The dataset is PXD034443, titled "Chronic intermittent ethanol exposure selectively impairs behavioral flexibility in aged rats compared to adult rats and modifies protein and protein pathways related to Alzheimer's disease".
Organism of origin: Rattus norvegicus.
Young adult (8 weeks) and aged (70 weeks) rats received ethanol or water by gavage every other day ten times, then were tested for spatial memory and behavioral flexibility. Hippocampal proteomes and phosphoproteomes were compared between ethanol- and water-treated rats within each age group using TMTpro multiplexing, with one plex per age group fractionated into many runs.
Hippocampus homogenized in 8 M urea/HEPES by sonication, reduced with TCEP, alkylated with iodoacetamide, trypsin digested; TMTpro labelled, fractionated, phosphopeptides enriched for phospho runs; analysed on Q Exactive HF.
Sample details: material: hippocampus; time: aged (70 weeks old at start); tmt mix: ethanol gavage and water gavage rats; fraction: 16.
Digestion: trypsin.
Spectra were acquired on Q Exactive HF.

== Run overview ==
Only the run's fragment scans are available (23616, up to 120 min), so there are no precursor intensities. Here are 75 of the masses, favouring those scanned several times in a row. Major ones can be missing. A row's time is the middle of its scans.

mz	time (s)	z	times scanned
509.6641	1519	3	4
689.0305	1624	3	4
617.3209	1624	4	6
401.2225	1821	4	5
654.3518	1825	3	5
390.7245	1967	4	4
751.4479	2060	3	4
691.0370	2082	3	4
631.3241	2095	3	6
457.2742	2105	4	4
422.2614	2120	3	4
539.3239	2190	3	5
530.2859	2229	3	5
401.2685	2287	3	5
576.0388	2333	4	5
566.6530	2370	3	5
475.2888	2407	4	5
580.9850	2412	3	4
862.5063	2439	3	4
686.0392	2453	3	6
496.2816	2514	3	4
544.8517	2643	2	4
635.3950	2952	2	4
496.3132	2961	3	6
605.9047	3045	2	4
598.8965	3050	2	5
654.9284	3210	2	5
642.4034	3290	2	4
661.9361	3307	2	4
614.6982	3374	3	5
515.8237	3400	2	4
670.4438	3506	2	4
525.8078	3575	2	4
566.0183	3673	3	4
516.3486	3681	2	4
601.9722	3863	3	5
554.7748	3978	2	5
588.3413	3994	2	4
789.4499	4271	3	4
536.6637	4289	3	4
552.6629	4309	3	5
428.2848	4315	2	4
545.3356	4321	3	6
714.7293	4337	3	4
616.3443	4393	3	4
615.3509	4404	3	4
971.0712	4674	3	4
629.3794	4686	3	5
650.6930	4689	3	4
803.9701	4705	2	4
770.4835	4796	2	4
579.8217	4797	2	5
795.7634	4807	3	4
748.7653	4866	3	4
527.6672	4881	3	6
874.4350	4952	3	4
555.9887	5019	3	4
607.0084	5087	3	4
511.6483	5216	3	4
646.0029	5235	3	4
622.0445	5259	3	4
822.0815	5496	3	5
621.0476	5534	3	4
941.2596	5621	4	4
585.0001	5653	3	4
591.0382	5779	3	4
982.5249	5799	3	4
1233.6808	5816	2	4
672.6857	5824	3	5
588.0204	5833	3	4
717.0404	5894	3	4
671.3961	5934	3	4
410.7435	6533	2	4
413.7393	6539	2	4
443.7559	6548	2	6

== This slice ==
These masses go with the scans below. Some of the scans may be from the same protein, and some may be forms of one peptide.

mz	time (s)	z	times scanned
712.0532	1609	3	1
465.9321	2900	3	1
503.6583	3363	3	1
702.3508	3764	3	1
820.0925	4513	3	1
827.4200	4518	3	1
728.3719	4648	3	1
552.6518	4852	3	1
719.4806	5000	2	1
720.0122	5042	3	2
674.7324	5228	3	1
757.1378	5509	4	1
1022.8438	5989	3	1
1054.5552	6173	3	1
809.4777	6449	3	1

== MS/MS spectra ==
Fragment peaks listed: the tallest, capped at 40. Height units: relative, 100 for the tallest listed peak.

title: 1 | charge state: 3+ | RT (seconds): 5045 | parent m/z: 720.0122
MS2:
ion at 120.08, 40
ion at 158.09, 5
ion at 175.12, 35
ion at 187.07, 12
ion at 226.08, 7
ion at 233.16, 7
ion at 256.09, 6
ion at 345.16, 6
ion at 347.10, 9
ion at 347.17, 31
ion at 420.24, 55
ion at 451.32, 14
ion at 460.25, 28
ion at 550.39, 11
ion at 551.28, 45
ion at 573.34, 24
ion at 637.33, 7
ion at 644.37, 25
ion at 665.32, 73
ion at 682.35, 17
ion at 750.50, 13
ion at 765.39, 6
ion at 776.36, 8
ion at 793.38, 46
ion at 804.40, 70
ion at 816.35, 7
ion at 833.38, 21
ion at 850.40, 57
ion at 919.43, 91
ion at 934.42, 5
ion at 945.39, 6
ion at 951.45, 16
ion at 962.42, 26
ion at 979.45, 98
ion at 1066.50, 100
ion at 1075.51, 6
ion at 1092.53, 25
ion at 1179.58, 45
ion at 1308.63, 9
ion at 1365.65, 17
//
Peptide candidates:
1. [+304.2071]-DMNQGELFDC[+57.0215]ALLGDR	high
Protein: Deubiquitinating protein VCPIP1 (Vcpip1, Q8CF97)
Ions assigned: 120.08 -> imm(F); 158.09 -> y1-NH3; 175.12 -> y1; 187.07 -> int. GE; 345.16 -> int. C[+57.0215]AL; 347.10 -> int. DC[+57.0215]A; 347.17 -> y3; 420.24 -> b1; 460.25 -> y4; 551.28 -> b2; 573.34 -> y5; 637.33 -> a3; 644.37 -> y6; 665.32 -> b3; 765.39 -> a4; 776.36 -> b4-NH3; 793.38 -> b4; 804.40 -> y7; 833.38 -> b5-NH3; 850.40 -> b5; 919.43 -> y8; 951.45 -> a6; 962.42 -> b6-NH3; 979.45 -> b6; 1066.50 -> y9; 1075.51 -> b7-NH3; 1092.53 -> b7; 1179.58 -> y10; 1308.63 -> y11; 1365.65 -> y12

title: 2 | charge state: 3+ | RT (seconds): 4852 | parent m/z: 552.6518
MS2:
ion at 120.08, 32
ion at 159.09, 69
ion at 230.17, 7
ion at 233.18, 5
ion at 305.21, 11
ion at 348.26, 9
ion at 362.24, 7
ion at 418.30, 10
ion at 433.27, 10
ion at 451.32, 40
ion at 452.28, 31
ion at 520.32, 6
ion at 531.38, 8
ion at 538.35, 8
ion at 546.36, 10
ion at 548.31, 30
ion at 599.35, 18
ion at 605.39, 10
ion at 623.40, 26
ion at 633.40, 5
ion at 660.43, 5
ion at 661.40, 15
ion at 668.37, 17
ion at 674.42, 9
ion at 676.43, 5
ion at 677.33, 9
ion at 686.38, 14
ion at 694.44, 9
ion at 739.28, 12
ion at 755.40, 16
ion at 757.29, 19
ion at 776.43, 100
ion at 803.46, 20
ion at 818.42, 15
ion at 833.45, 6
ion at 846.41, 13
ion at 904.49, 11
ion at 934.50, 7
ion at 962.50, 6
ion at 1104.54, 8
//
Peptide candidates:
1. [+304.2071]-GWIDWAATK[+304.2071]	high
Protein: NDRG family member 4 (Ndrg4, D3Z831)
Ions assigned: 159.09 -> imm(W); 305.21 -> cleaved tag; 362.24 -> b1; 451.32 -> y1; 520.32 -> a2; 548.31 -> b2; 605.39 -> y3-H2O; 623.40 -> y3; 633.40 -> a3; 661.40 -> b3; 676.43 -> y4-H2O; 694.44 -> y4; 776.43 -> b4; 962.50 -> b5

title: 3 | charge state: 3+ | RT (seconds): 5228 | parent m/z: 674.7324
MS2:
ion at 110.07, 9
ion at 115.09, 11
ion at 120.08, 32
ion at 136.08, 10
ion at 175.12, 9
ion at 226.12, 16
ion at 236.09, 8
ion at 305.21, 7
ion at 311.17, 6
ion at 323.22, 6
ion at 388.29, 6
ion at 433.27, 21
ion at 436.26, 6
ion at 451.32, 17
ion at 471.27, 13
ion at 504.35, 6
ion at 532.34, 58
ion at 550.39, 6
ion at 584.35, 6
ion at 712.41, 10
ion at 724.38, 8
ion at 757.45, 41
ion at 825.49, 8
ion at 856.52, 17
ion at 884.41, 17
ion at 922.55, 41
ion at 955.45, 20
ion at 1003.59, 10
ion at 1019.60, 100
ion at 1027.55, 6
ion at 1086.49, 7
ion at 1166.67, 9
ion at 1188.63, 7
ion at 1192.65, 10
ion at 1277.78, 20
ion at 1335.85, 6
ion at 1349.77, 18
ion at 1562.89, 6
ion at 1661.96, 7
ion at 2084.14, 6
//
Peptide candidates:
1. [+304.2071]-QVPQVFPPLQIPQAR	high
Protein: Prospero homeobox 1 (Prox1, A0A8I6A8R7)
Ions assigned: 120.08 -> imm(F); 175.12 -> y1; 226.12 -> int. PQ; 305.21 -> cleaved tag; 433.27 -> b1; 436.26 -> int. PPLQ; 471.27 -> y4; 504.35 -> a2; 532.34 -> b2; 584.35 -> y5; 712.41 -> y6; 757.45 -> b4; 825.49 -> y7; 856.52 -> b5; 922.55 -> y8; 1003.59 -> b6; 1019.60 -> y9; 1166.67 -> y10

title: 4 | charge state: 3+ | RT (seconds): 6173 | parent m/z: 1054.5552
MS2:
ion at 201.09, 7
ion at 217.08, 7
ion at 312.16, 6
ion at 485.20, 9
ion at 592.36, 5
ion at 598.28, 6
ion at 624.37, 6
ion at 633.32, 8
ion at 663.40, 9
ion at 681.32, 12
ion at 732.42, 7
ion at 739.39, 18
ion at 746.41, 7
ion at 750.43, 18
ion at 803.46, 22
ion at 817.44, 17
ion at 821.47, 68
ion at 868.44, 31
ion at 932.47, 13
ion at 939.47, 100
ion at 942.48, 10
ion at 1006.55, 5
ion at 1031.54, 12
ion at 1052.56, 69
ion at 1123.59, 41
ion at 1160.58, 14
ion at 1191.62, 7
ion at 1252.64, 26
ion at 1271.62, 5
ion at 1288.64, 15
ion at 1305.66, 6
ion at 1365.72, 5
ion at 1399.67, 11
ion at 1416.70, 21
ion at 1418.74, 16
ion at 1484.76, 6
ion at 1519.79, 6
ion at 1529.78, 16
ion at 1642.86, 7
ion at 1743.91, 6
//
Peptide candidates:
1. [+304.2071]-SVTASAPGSENLTLIQQEVDALEELSR	high
Protein: G protein-coupled receptor 89 (Predicted), isoform CRA_b (Gpr89b, A6K3A0)
Ions assigned: 217.08 -> int. SE; 485.20 -> int. PGSEN; 592.36 -> b3; 598.28 -> int. PGSENL; 633.32 -> y5; 663.40 -> b4; 732.42 -> b5-H2O; 746.41 -> y6; 750.43 -> b5; 803.46 -> b6-H2O; 817.44 -> y7; 821.47 -> b6; 932.47 -> y8; 1031.54 -> y9; 1160.58 -> y10; 1191.62 -> b10; 1271.62 -> y11-NH3; 1288.64 -> y11; 1305.66 -> b11; 1399.67 -> y12-NH3; 1416.70 -> y12; 1418.74 -> b12; 1519.79 -> b13; 1529.78 -> y13; 1642.86 -> y14; 1743.91 -> y15

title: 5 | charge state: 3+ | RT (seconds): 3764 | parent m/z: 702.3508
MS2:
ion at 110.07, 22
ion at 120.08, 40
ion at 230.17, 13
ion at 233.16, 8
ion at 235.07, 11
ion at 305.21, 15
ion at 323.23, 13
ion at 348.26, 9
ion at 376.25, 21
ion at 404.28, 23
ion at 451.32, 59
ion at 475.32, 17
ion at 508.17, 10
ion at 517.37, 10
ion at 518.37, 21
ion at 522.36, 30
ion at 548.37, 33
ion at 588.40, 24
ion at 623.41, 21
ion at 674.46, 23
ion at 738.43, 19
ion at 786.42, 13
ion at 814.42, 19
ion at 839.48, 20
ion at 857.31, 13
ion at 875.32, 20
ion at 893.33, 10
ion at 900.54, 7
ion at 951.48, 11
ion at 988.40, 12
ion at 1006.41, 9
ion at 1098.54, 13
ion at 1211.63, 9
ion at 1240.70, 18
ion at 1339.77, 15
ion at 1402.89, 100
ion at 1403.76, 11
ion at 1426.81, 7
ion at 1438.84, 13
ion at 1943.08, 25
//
Peptide candidates:
1. M[+15.9949]SASDPNSSIFLTDTAK[+304.2071]	high
Protein: Tryptophan--tRNA ligase, cytoplasmic (Wars1, Q6P7B0)
Ions assigned: 120.08 -> imm(F); 235.07 -> b2; 305.21 -> cleaved tag; 451.32 -> y1; 508.17 -> b5; 522.36 -> y2; 623.41 -> y3; 738.43 -> y4; 839.48 -> y5; 875.32 -> b9-H2O; 893.33 -> b9; 988.40 -> b10-H2O; 1006.41 -> b10

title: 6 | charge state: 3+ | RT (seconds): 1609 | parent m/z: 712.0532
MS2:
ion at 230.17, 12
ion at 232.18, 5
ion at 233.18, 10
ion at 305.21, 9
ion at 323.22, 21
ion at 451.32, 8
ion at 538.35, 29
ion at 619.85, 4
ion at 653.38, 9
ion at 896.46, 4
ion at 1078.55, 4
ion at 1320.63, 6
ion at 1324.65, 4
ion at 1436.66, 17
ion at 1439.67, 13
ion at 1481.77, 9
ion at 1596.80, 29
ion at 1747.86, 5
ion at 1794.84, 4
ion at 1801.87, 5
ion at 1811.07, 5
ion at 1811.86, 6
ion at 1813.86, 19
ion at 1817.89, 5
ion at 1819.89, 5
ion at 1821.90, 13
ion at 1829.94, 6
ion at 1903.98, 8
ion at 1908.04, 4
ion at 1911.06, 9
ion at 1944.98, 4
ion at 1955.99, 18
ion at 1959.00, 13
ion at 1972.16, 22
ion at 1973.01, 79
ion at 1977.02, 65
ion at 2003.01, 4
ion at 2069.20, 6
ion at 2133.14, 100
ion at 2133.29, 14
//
Peptide candidates:
1. [+304.2071]-GEEK[+304.2071]GENEN[+0.9840]SK[+304.2071]	low
Protein: Secretogranin-1 (Chgb, O35314), if the peptide is right
Ions assigned: 305.21 -> cleaved tag; 451.32 -> y1; 538.35 -> y2; 619.85 -> b6++; 653.38 -> y3; 896.46 -> y5; 1481.77 -> b8; 1596.80 -> b9

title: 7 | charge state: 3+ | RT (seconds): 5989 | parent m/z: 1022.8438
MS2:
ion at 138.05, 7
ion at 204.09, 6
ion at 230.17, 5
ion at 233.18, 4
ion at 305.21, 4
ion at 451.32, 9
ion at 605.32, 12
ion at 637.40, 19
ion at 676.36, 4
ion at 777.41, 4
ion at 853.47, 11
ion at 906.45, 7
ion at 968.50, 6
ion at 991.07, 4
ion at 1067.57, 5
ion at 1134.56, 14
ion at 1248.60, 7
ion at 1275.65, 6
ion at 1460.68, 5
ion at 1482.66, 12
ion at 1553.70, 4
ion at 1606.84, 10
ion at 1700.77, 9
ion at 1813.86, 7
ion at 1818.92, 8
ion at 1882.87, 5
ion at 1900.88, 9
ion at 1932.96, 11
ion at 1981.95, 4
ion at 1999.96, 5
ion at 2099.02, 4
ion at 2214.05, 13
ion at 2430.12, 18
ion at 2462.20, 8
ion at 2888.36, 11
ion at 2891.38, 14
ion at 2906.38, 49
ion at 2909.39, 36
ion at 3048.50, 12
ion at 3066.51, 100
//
Peptide candidates:
1. [+304.2071]-GQDATELDNPDAFLSVVDTDWK[+304.2071] with a sodium ion in place of a proton (+21.982 Da); the site is not settled	fairly high
Protein: NDRG family member 4 (Ndrg4, D3Z831)
Ions assigned: 305.21 -> cleaved tag; 451.32 -> y1; 605.32 -> b3; 637.40 -> y2; 676.36 -> b4; 777.41 -> b5; 853.47 -> y4; 906.45 -> b6; 968.50 -> y5; 1067.57 -> y6; 1134.56 -> b8; 1248.60 -> b9; 1482.66 -> b11; 1553.70 -> b12; 1700.77 -> b13; 1813.86 -> b14; 1818.92 -> y13; 1882.87 -> b15-H2O; 1900.88 -> b15; 1932.96 -> y14; 1981.95 -> b16-H2O; 1999.96 -> b16; 2099.02 -> b17; 2214.05 -> b18; 2430.12 -> b20; 2462.20 -> y19; 3066.51 -> prec

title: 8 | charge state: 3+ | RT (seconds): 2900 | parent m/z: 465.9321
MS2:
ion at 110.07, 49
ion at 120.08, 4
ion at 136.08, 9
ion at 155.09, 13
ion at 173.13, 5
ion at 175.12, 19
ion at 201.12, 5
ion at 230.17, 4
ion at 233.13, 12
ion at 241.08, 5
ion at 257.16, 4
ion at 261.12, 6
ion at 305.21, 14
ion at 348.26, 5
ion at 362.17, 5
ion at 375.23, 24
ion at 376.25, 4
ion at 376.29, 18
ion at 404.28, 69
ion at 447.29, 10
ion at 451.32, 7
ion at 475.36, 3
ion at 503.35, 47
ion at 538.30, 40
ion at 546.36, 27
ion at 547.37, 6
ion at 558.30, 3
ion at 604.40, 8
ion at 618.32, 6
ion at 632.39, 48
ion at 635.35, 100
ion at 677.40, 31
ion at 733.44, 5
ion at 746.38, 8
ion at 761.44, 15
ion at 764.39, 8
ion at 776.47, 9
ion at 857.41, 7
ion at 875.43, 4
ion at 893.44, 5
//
Peptide candidates:
1. [+304.2071]-VVEEPYTVR	high
Protein: Clustered mitochondria protein homolog (Cluh, A0A0U1RRV5)
Ions assigned: 136.08 -> imm(Y); 173.13 -> int. TV-CO; 175.12 -> y1; 201.12 -> int. TV; 233.13 -> int. PY-CO; 257.16 -> y2-NH3; 261.12 -> int. PY; 305.21 -> cleaved tag; 362.17 -> int. PYT; 375.23 -> y3; 376.29 -> a1; 404.28 -> b1; 475.36 -> a2; 503.35 -> b2; 538.30 -> y4; 604.40 -> a3; 618.32 -> y5-NH3; 632.39 -> b3; 635.35 -> y5; 733.44 -> a4; 746.38 -> y6-H2O; 761.44 -> b4; 764.39 -> y6; 875.43 -> y7-H2O; 893.44 -> y7

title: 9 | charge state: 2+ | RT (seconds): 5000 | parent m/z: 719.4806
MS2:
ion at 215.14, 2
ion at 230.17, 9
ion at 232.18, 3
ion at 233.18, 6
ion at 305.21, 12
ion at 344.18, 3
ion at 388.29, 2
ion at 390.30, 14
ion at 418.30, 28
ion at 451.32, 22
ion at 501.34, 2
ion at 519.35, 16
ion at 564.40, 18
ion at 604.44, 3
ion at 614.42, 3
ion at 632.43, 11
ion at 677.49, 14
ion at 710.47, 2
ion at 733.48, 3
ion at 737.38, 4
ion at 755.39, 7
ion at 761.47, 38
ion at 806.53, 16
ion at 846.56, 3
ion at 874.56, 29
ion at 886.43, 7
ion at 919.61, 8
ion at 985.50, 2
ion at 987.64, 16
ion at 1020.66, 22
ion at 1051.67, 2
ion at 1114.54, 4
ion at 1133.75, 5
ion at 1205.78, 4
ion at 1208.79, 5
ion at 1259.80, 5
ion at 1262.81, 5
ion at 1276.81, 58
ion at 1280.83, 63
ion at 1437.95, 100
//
Peptide candidates:
1. [+304.2071]-ITIEILK[+304.2071]	medium
2. [+304.2071]-ITLELLK[+304.2071]	very low
Protein: Deubiquitinating protein VCPIP1 (Vcpip1, Q8CF97)
Ions assigned for the leading candidate: 215.14 -> int. TI; 305.21 -> cleaved tag; 344.18 -> int. TIE; 390.30 -> a1; 418.30 -> b1; 451.32 -> y1; 501.34 -> b2-H2O; 519.35 -> b2; 564.40 -> y2; 604.44 -> a3; 614.42 -> b3-H2O; 632.43 -> b3; 677.49 -> y3; 710.47 -> prec-H2O++; 733.48 -> a4; 761.47 -> b4; 806.53 -> y4; 846.56 -> a5; 874.56 -> b5; 919.61 -> y5; 987.64 -> b6; 1020.66 -> y6; 1437.95 -> prec

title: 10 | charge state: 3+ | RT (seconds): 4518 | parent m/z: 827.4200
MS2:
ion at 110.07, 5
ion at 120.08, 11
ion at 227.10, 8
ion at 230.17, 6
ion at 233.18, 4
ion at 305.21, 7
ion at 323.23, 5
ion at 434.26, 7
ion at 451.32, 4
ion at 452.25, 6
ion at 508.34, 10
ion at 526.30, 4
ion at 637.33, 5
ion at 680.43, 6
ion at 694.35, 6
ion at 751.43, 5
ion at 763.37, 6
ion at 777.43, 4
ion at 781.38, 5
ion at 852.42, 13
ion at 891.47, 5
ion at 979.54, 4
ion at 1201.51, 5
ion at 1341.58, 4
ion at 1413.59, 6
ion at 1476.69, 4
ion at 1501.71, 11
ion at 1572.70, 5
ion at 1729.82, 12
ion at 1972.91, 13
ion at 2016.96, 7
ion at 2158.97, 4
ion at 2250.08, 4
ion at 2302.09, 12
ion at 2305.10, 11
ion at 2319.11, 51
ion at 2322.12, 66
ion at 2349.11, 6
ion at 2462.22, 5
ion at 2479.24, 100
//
Peptide candidates:
1. [+304.2071]-EITENLMATGDLDQDGK[+304.2071] with a sodium ion in place of a proton (+21.982 Da) (unlocalised)	fairly high
Protein: Lymphocyte cytosolic protein 1 (Lcp1, A0A8I6G984)
Ions assigned: 305.21 -> cleaved tag; 434.26 -> b1; 451.32 -> y1; 508.34 -> y2; 751.43 -> y4; 777.43 -> b4; 852.42 -> y13++; 891.47 -> b5; 979.54 -> y6; 1476.69 -> y11; 1501.71 -> b11; 1729.82 -> b13; 1972.91 -> b15

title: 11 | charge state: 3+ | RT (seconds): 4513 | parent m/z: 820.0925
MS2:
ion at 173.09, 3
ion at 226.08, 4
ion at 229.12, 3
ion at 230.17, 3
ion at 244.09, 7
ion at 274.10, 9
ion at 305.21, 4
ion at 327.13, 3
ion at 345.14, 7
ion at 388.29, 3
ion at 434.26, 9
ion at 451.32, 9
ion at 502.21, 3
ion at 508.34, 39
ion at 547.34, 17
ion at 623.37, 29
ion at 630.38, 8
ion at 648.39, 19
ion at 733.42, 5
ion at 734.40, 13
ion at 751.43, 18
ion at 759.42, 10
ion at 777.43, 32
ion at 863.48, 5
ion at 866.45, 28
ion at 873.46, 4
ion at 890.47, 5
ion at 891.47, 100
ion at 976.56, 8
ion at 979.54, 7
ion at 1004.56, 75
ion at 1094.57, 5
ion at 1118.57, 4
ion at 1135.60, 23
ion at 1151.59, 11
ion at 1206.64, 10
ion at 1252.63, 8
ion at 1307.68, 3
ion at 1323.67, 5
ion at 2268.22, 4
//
Against scan 10, this peptide measures about 21.98 Da lighter. The peaks in common include scan 10's b1, b4, b5, y1, y2, y4 and y6.
Peptide candidates:
1. [+304.2071]-EITENLMATGDLDQDGK[+304.2071]	high
Protein: Lymphocyte cytosolic protein 1 (Lcp1, A0A8I6G984)
Ions assigned: 173.09 -> int. AT; 226.08 -> int. EN-H2O; 229.12 -> int. DL; 244.09 -> int. EN; 274.10 -> int. TGD; 305.21 -> cleaved tag; 327.13 -> int. TEN-H2O; 345.14 -> int. TEN; 434.26 -> b1; 451.32 -> y1; 508.34 -> y2; 547.34 -> b2; 623.37 -> y3; 630.38 -> b3-H2O; 648.39 -> b3; 733.42 -> y4-H2O; 734.40 -> y4-NH3; 751.43 -> y4; 759.42 -> b4-H2O; 777.43 -> b4; 863.48 -> a5; 866.45 -> y5; 873.46 -> b5-H2O; 891.47 -> b5; 976.56 -> a6; 979.54 -> y6; 1004.56 -> b6; 1094.57 -> y7; 1118.57 -> b7-NH3; 1135.60 -> b7; 1151.59 -> y8; 1206.64 -> b8; 1252.63 -> y9; 1307.68 -> b9; 1323.67 -> y10

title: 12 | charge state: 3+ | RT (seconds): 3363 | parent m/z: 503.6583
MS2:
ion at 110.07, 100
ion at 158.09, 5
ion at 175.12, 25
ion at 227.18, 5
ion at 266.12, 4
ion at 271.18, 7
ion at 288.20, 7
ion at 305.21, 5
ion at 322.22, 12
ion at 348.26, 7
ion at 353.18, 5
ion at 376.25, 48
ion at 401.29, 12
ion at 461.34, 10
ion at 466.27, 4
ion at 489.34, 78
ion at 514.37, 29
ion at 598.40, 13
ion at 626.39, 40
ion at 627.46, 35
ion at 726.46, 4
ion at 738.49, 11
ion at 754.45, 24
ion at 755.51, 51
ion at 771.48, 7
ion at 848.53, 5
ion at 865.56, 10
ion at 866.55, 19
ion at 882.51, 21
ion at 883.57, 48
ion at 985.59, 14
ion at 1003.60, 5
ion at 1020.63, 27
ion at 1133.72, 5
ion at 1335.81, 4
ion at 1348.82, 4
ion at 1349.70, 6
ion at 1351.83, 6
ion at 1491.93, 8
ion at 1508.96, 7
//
Peptide candidates:
1. [+304.2071]-AIHQQILLLR	high
Protein: TBC1 domain family member 4 (Tbc1d4, D3ZGN0)
Ions assigned: 110.07 -> imm(H); 158.09 -> y1-NH3; 175.12 -> y1; 227.18 -> int. IL; 266.12 -> int. HQ; 271.18 -> y2-NH3; 288.20 -> y2; 305.21 -> cleaved tag; 348.26 -> a1; 376.25 -> b1; 401.29 -> y3; 461.34 -> a2; 489.34 -> b2; 514.37 -> y4; 598.40 -> a3; 626.39 -> b3; 627.46 -> y5; 726.46 -> a4; 738.49 -> y6-NH3; 754.45 -> b4; 755.51 -> y6; 866.55 -> y7-NH3; 882.51 -> b5; 883.57 -> y7; 1003.60 -> y8-NH3; 1020.63 -> y8; 1133.72 -> y9; 1508.96 -> prec

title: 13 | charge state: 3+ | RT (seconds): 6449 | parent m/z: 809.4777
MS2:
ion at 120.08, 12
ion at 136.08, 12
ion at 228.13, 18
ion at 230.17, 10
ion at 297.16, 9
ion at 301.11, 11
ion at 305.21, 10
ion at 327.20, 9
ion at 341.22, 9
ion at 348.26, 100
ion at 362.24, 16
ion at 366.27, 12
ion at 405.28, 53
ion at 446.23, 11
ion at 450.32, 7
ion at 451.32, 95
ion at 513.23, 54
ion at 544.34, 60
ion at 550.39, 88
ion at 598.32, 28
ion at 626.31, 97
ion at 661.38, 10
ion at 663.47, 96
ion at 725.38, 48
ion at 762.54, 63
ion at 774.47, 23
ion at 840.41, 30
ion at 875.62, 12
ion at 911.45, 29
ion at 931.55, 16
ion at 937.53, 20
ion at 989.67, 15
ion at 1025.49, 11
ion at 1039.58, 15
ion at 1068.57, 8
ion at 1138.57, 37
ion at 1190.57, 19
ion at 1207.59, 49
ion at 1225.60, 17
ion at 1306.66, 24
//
Peptide candidates:
1. [+304.2071]-GC[+47.9847]IVDANLSVLNLVIVK[+304.2071]	fairly high
Protein: Small ribosomal subunit protein eS6 (Rps6, P62755)
Ions assigned: 228.13 -> int. NL; 301.11 -> int. DAN; 305.21 -> cleaved tag; 327.20 -> int. VLN; 341.22 -> int. LNL; 362.24 -> b1; 451.32 -> y1; 513.23 -> b2; 550.39 -> y2; 598.32 -> a3; 626.31 -> b3; 663.47 -> y3; 725.38 -> b4; 762.54 -> y4; 840.41 -> b5; 875.62 -> y5; 911.45 -> b6; 989.67 -> y6; 1025.49 -> b7; 1138.57 -> b8; 1207.59 -> b9-H2O; 1225.60 -> b9; 1306.66 -> b10-H2O

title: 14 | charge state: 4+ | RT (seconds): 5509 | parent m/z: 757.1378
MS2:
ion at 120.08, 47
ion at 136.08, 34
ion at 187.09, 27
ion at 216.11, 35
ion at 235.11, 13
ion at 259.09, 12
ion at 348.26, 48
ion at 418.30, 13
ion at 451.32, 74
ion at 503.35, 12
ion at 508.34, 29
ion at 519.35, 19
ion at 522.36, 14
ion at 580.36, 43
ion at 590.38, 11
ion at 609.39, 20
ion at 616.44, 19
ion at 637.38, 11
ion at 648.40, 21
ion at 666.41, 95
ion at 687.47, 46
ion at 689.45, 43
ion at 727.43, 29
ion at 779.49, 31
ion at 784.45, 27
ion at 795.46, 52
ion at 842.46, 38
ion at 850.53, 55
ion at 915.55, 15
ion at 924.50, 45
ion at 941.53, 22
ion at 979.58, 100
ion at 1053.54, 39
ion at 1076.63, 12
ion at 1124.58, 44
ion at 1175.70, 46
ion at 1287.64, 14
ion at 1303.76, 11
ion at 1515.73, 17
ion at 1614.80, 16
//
Peptide candidates:
1. [+304.2071]-LTFEEEAYNNVNQEVVDFEK[+304.2071]	high
Protein: Protein HTATIP2 (Htatip2, B0BNF8)
Ions assigned: 120.08 -> imm(F); 136.08 -> imm(Y); 235.11 -> int. AY; 259.09 -> int. EE; 418.30 -> b1; 451.32 -> y1; 519.35 -> b2; 580.36 -> y2; 648.40 -> b3-H2O; 666.41 -> b3; 727.43 -> y3; 795.46 -> b4; 842.46 -> y4; 924.50 -> b5; 941.53 -> y5; 1053.54 -> b6; 1124.58 -> b7; 1287.64 -> b8; 1515.73 -> b10; 1614.80 -> b11

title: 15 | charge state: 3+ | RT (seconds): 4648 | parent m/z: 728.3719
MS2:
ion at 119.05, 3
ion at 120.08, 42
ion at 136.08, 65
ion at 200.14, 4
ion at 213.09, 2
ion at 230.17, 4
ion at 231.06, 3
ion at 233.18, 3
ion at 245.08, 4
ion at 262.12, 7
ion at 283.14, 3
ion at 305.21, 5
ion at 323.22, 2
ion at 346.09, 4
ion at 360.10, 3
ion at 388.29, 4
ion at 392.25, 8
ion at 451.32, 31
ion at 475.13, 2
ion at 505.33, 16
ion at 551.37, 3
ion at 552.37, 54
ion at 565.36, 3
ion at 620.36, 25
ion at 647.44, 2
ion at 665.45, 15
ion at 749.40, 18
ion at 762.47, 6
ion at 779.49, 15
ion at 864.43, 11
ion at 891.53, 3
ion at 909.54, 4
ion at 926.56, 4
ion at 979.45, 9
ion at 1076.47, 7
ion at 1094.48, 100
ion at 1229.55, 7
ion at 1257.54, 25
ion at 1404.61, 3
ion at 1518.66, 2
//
Peptide candidates:
1. [+304.2071]-SIDEDDDYFNLTK[+304.2071]	high
Protein: Serine/threonine-protein phosphatase CPPED1 (Cpped1, Q66H71)
Ions assigned: 120.08 -> imm(F); 136.08 -> imm(Y); 231.06 -> int. DD; 245.08 -> int. DE; 262.12 -> int. FN; 305.21 -> cleaved tag; 346.09 -> int. DDD; 360.10 -> int. DED; 392.25 -> b1; 451.32 -> y1; 475.13 -> int. DEDD; 505.33 -> b2; 552.37 -> y2; 620.36 -> b3; 647.44 -> y3-H2O; 665.45 -> y3; 749.40 -> b4; 762.47 -> y4-NH3; 779.49 -> y4; 864.43 -> b5; 909.54 -> y5-NH3; 926.56 -> y5; 979.45 -> b6; 1076.47 -> b7-H2O; 1094.48 -> b7; 1229.55 -> a8; 1257.54 -> b8; 1404.61 -> b9; 1518.66 -> b10

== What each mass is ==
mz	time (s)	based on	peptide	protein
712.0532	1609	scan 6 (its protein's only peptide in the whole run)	[+304.2071]-GEEK[+304.2071]GENEN[+0.9840]SK[+304.2071] (uncertain)	Chgb, if the peptide is right (rests on one peptide)
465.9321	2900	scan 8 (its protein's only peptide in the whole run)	[+304.2071]-VVEEPYTVR	Cluh (rests on one peptide)
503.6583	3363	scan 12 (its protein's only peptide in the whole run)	[+304.2071]-AIHQQILLLR	Tbc1d4 (rests on one peptide)
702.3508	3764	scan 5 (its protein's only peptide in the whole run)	M[+15.9949]SASDPNSSIFLTDTAK[+304.2071]	Wars1 (rests on one peptide)
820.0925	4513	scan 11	[+304.2071]-EITENLMATGDLDQDGK[+304.2071]	Lcp1
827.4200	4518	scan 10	[+304.2071]-EITENLMATGDLDQDGK[+304.2071] with a sodium ion in place of a proton (+21.982 Da) (unlocalised)	Lcp1
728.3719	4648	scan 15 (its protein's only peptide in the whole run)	[+304.2071]-SIDEDDDYFNLTK[+304.2071]	Cpped1 (rests on one peptide)
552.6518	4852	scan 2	[+304.2071]-GWIDWAATK[+304.2071]	Ndrg4
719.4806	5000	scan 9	[+304.2071]-ITIEILK[+304.2071] (I or L uncertain)	Vcpip1
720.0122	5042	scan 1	[+304.2071]-DMNQGELFDC[+57.0215]ALLGDR	Vcpip1
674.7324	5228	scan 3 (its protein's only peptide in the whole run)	[+304.2071]-QVPQVFPPLQIPQAR	Prox1 (rests on one peptide)
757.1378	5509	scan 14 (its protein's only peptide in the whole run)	[+304.2071]-LTFEEEAYNNVNQEVVDFEK[+304.2071]	Htatip2 (rests on one peptide)
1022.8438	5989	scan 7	[+304.2071]-GQDATELDNPDAFLSVVDTDWK[+304.2071] with a sodium ion in place of a proton (+21.982 Da); the site is not settled	Ndrg4
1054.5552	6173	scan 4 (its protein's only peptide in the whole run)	[+304.2071]-SVTASAPGSENLTLIQQEVDALEELSR	Gpr89b (rests on one peptide)
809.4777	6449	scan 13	[+304.2071]-GC[+47.9847]IVDANLSVLNLVIVK[+304.2071]	Rps6

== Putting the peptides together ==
- Scans 1 and 9: 2 peptides of Deubiquitinating protein VCPIP1 (Vcpip1, Q8CF97). These scans cover residues 150-165 and 845-851 of its 1221 residues.
- Scans 2 and 7: 2 peptides of NDRG family member 4 (Ndrg4, D3Z831). These scans cover residues 38-59 and 211-219 of its 405 residues.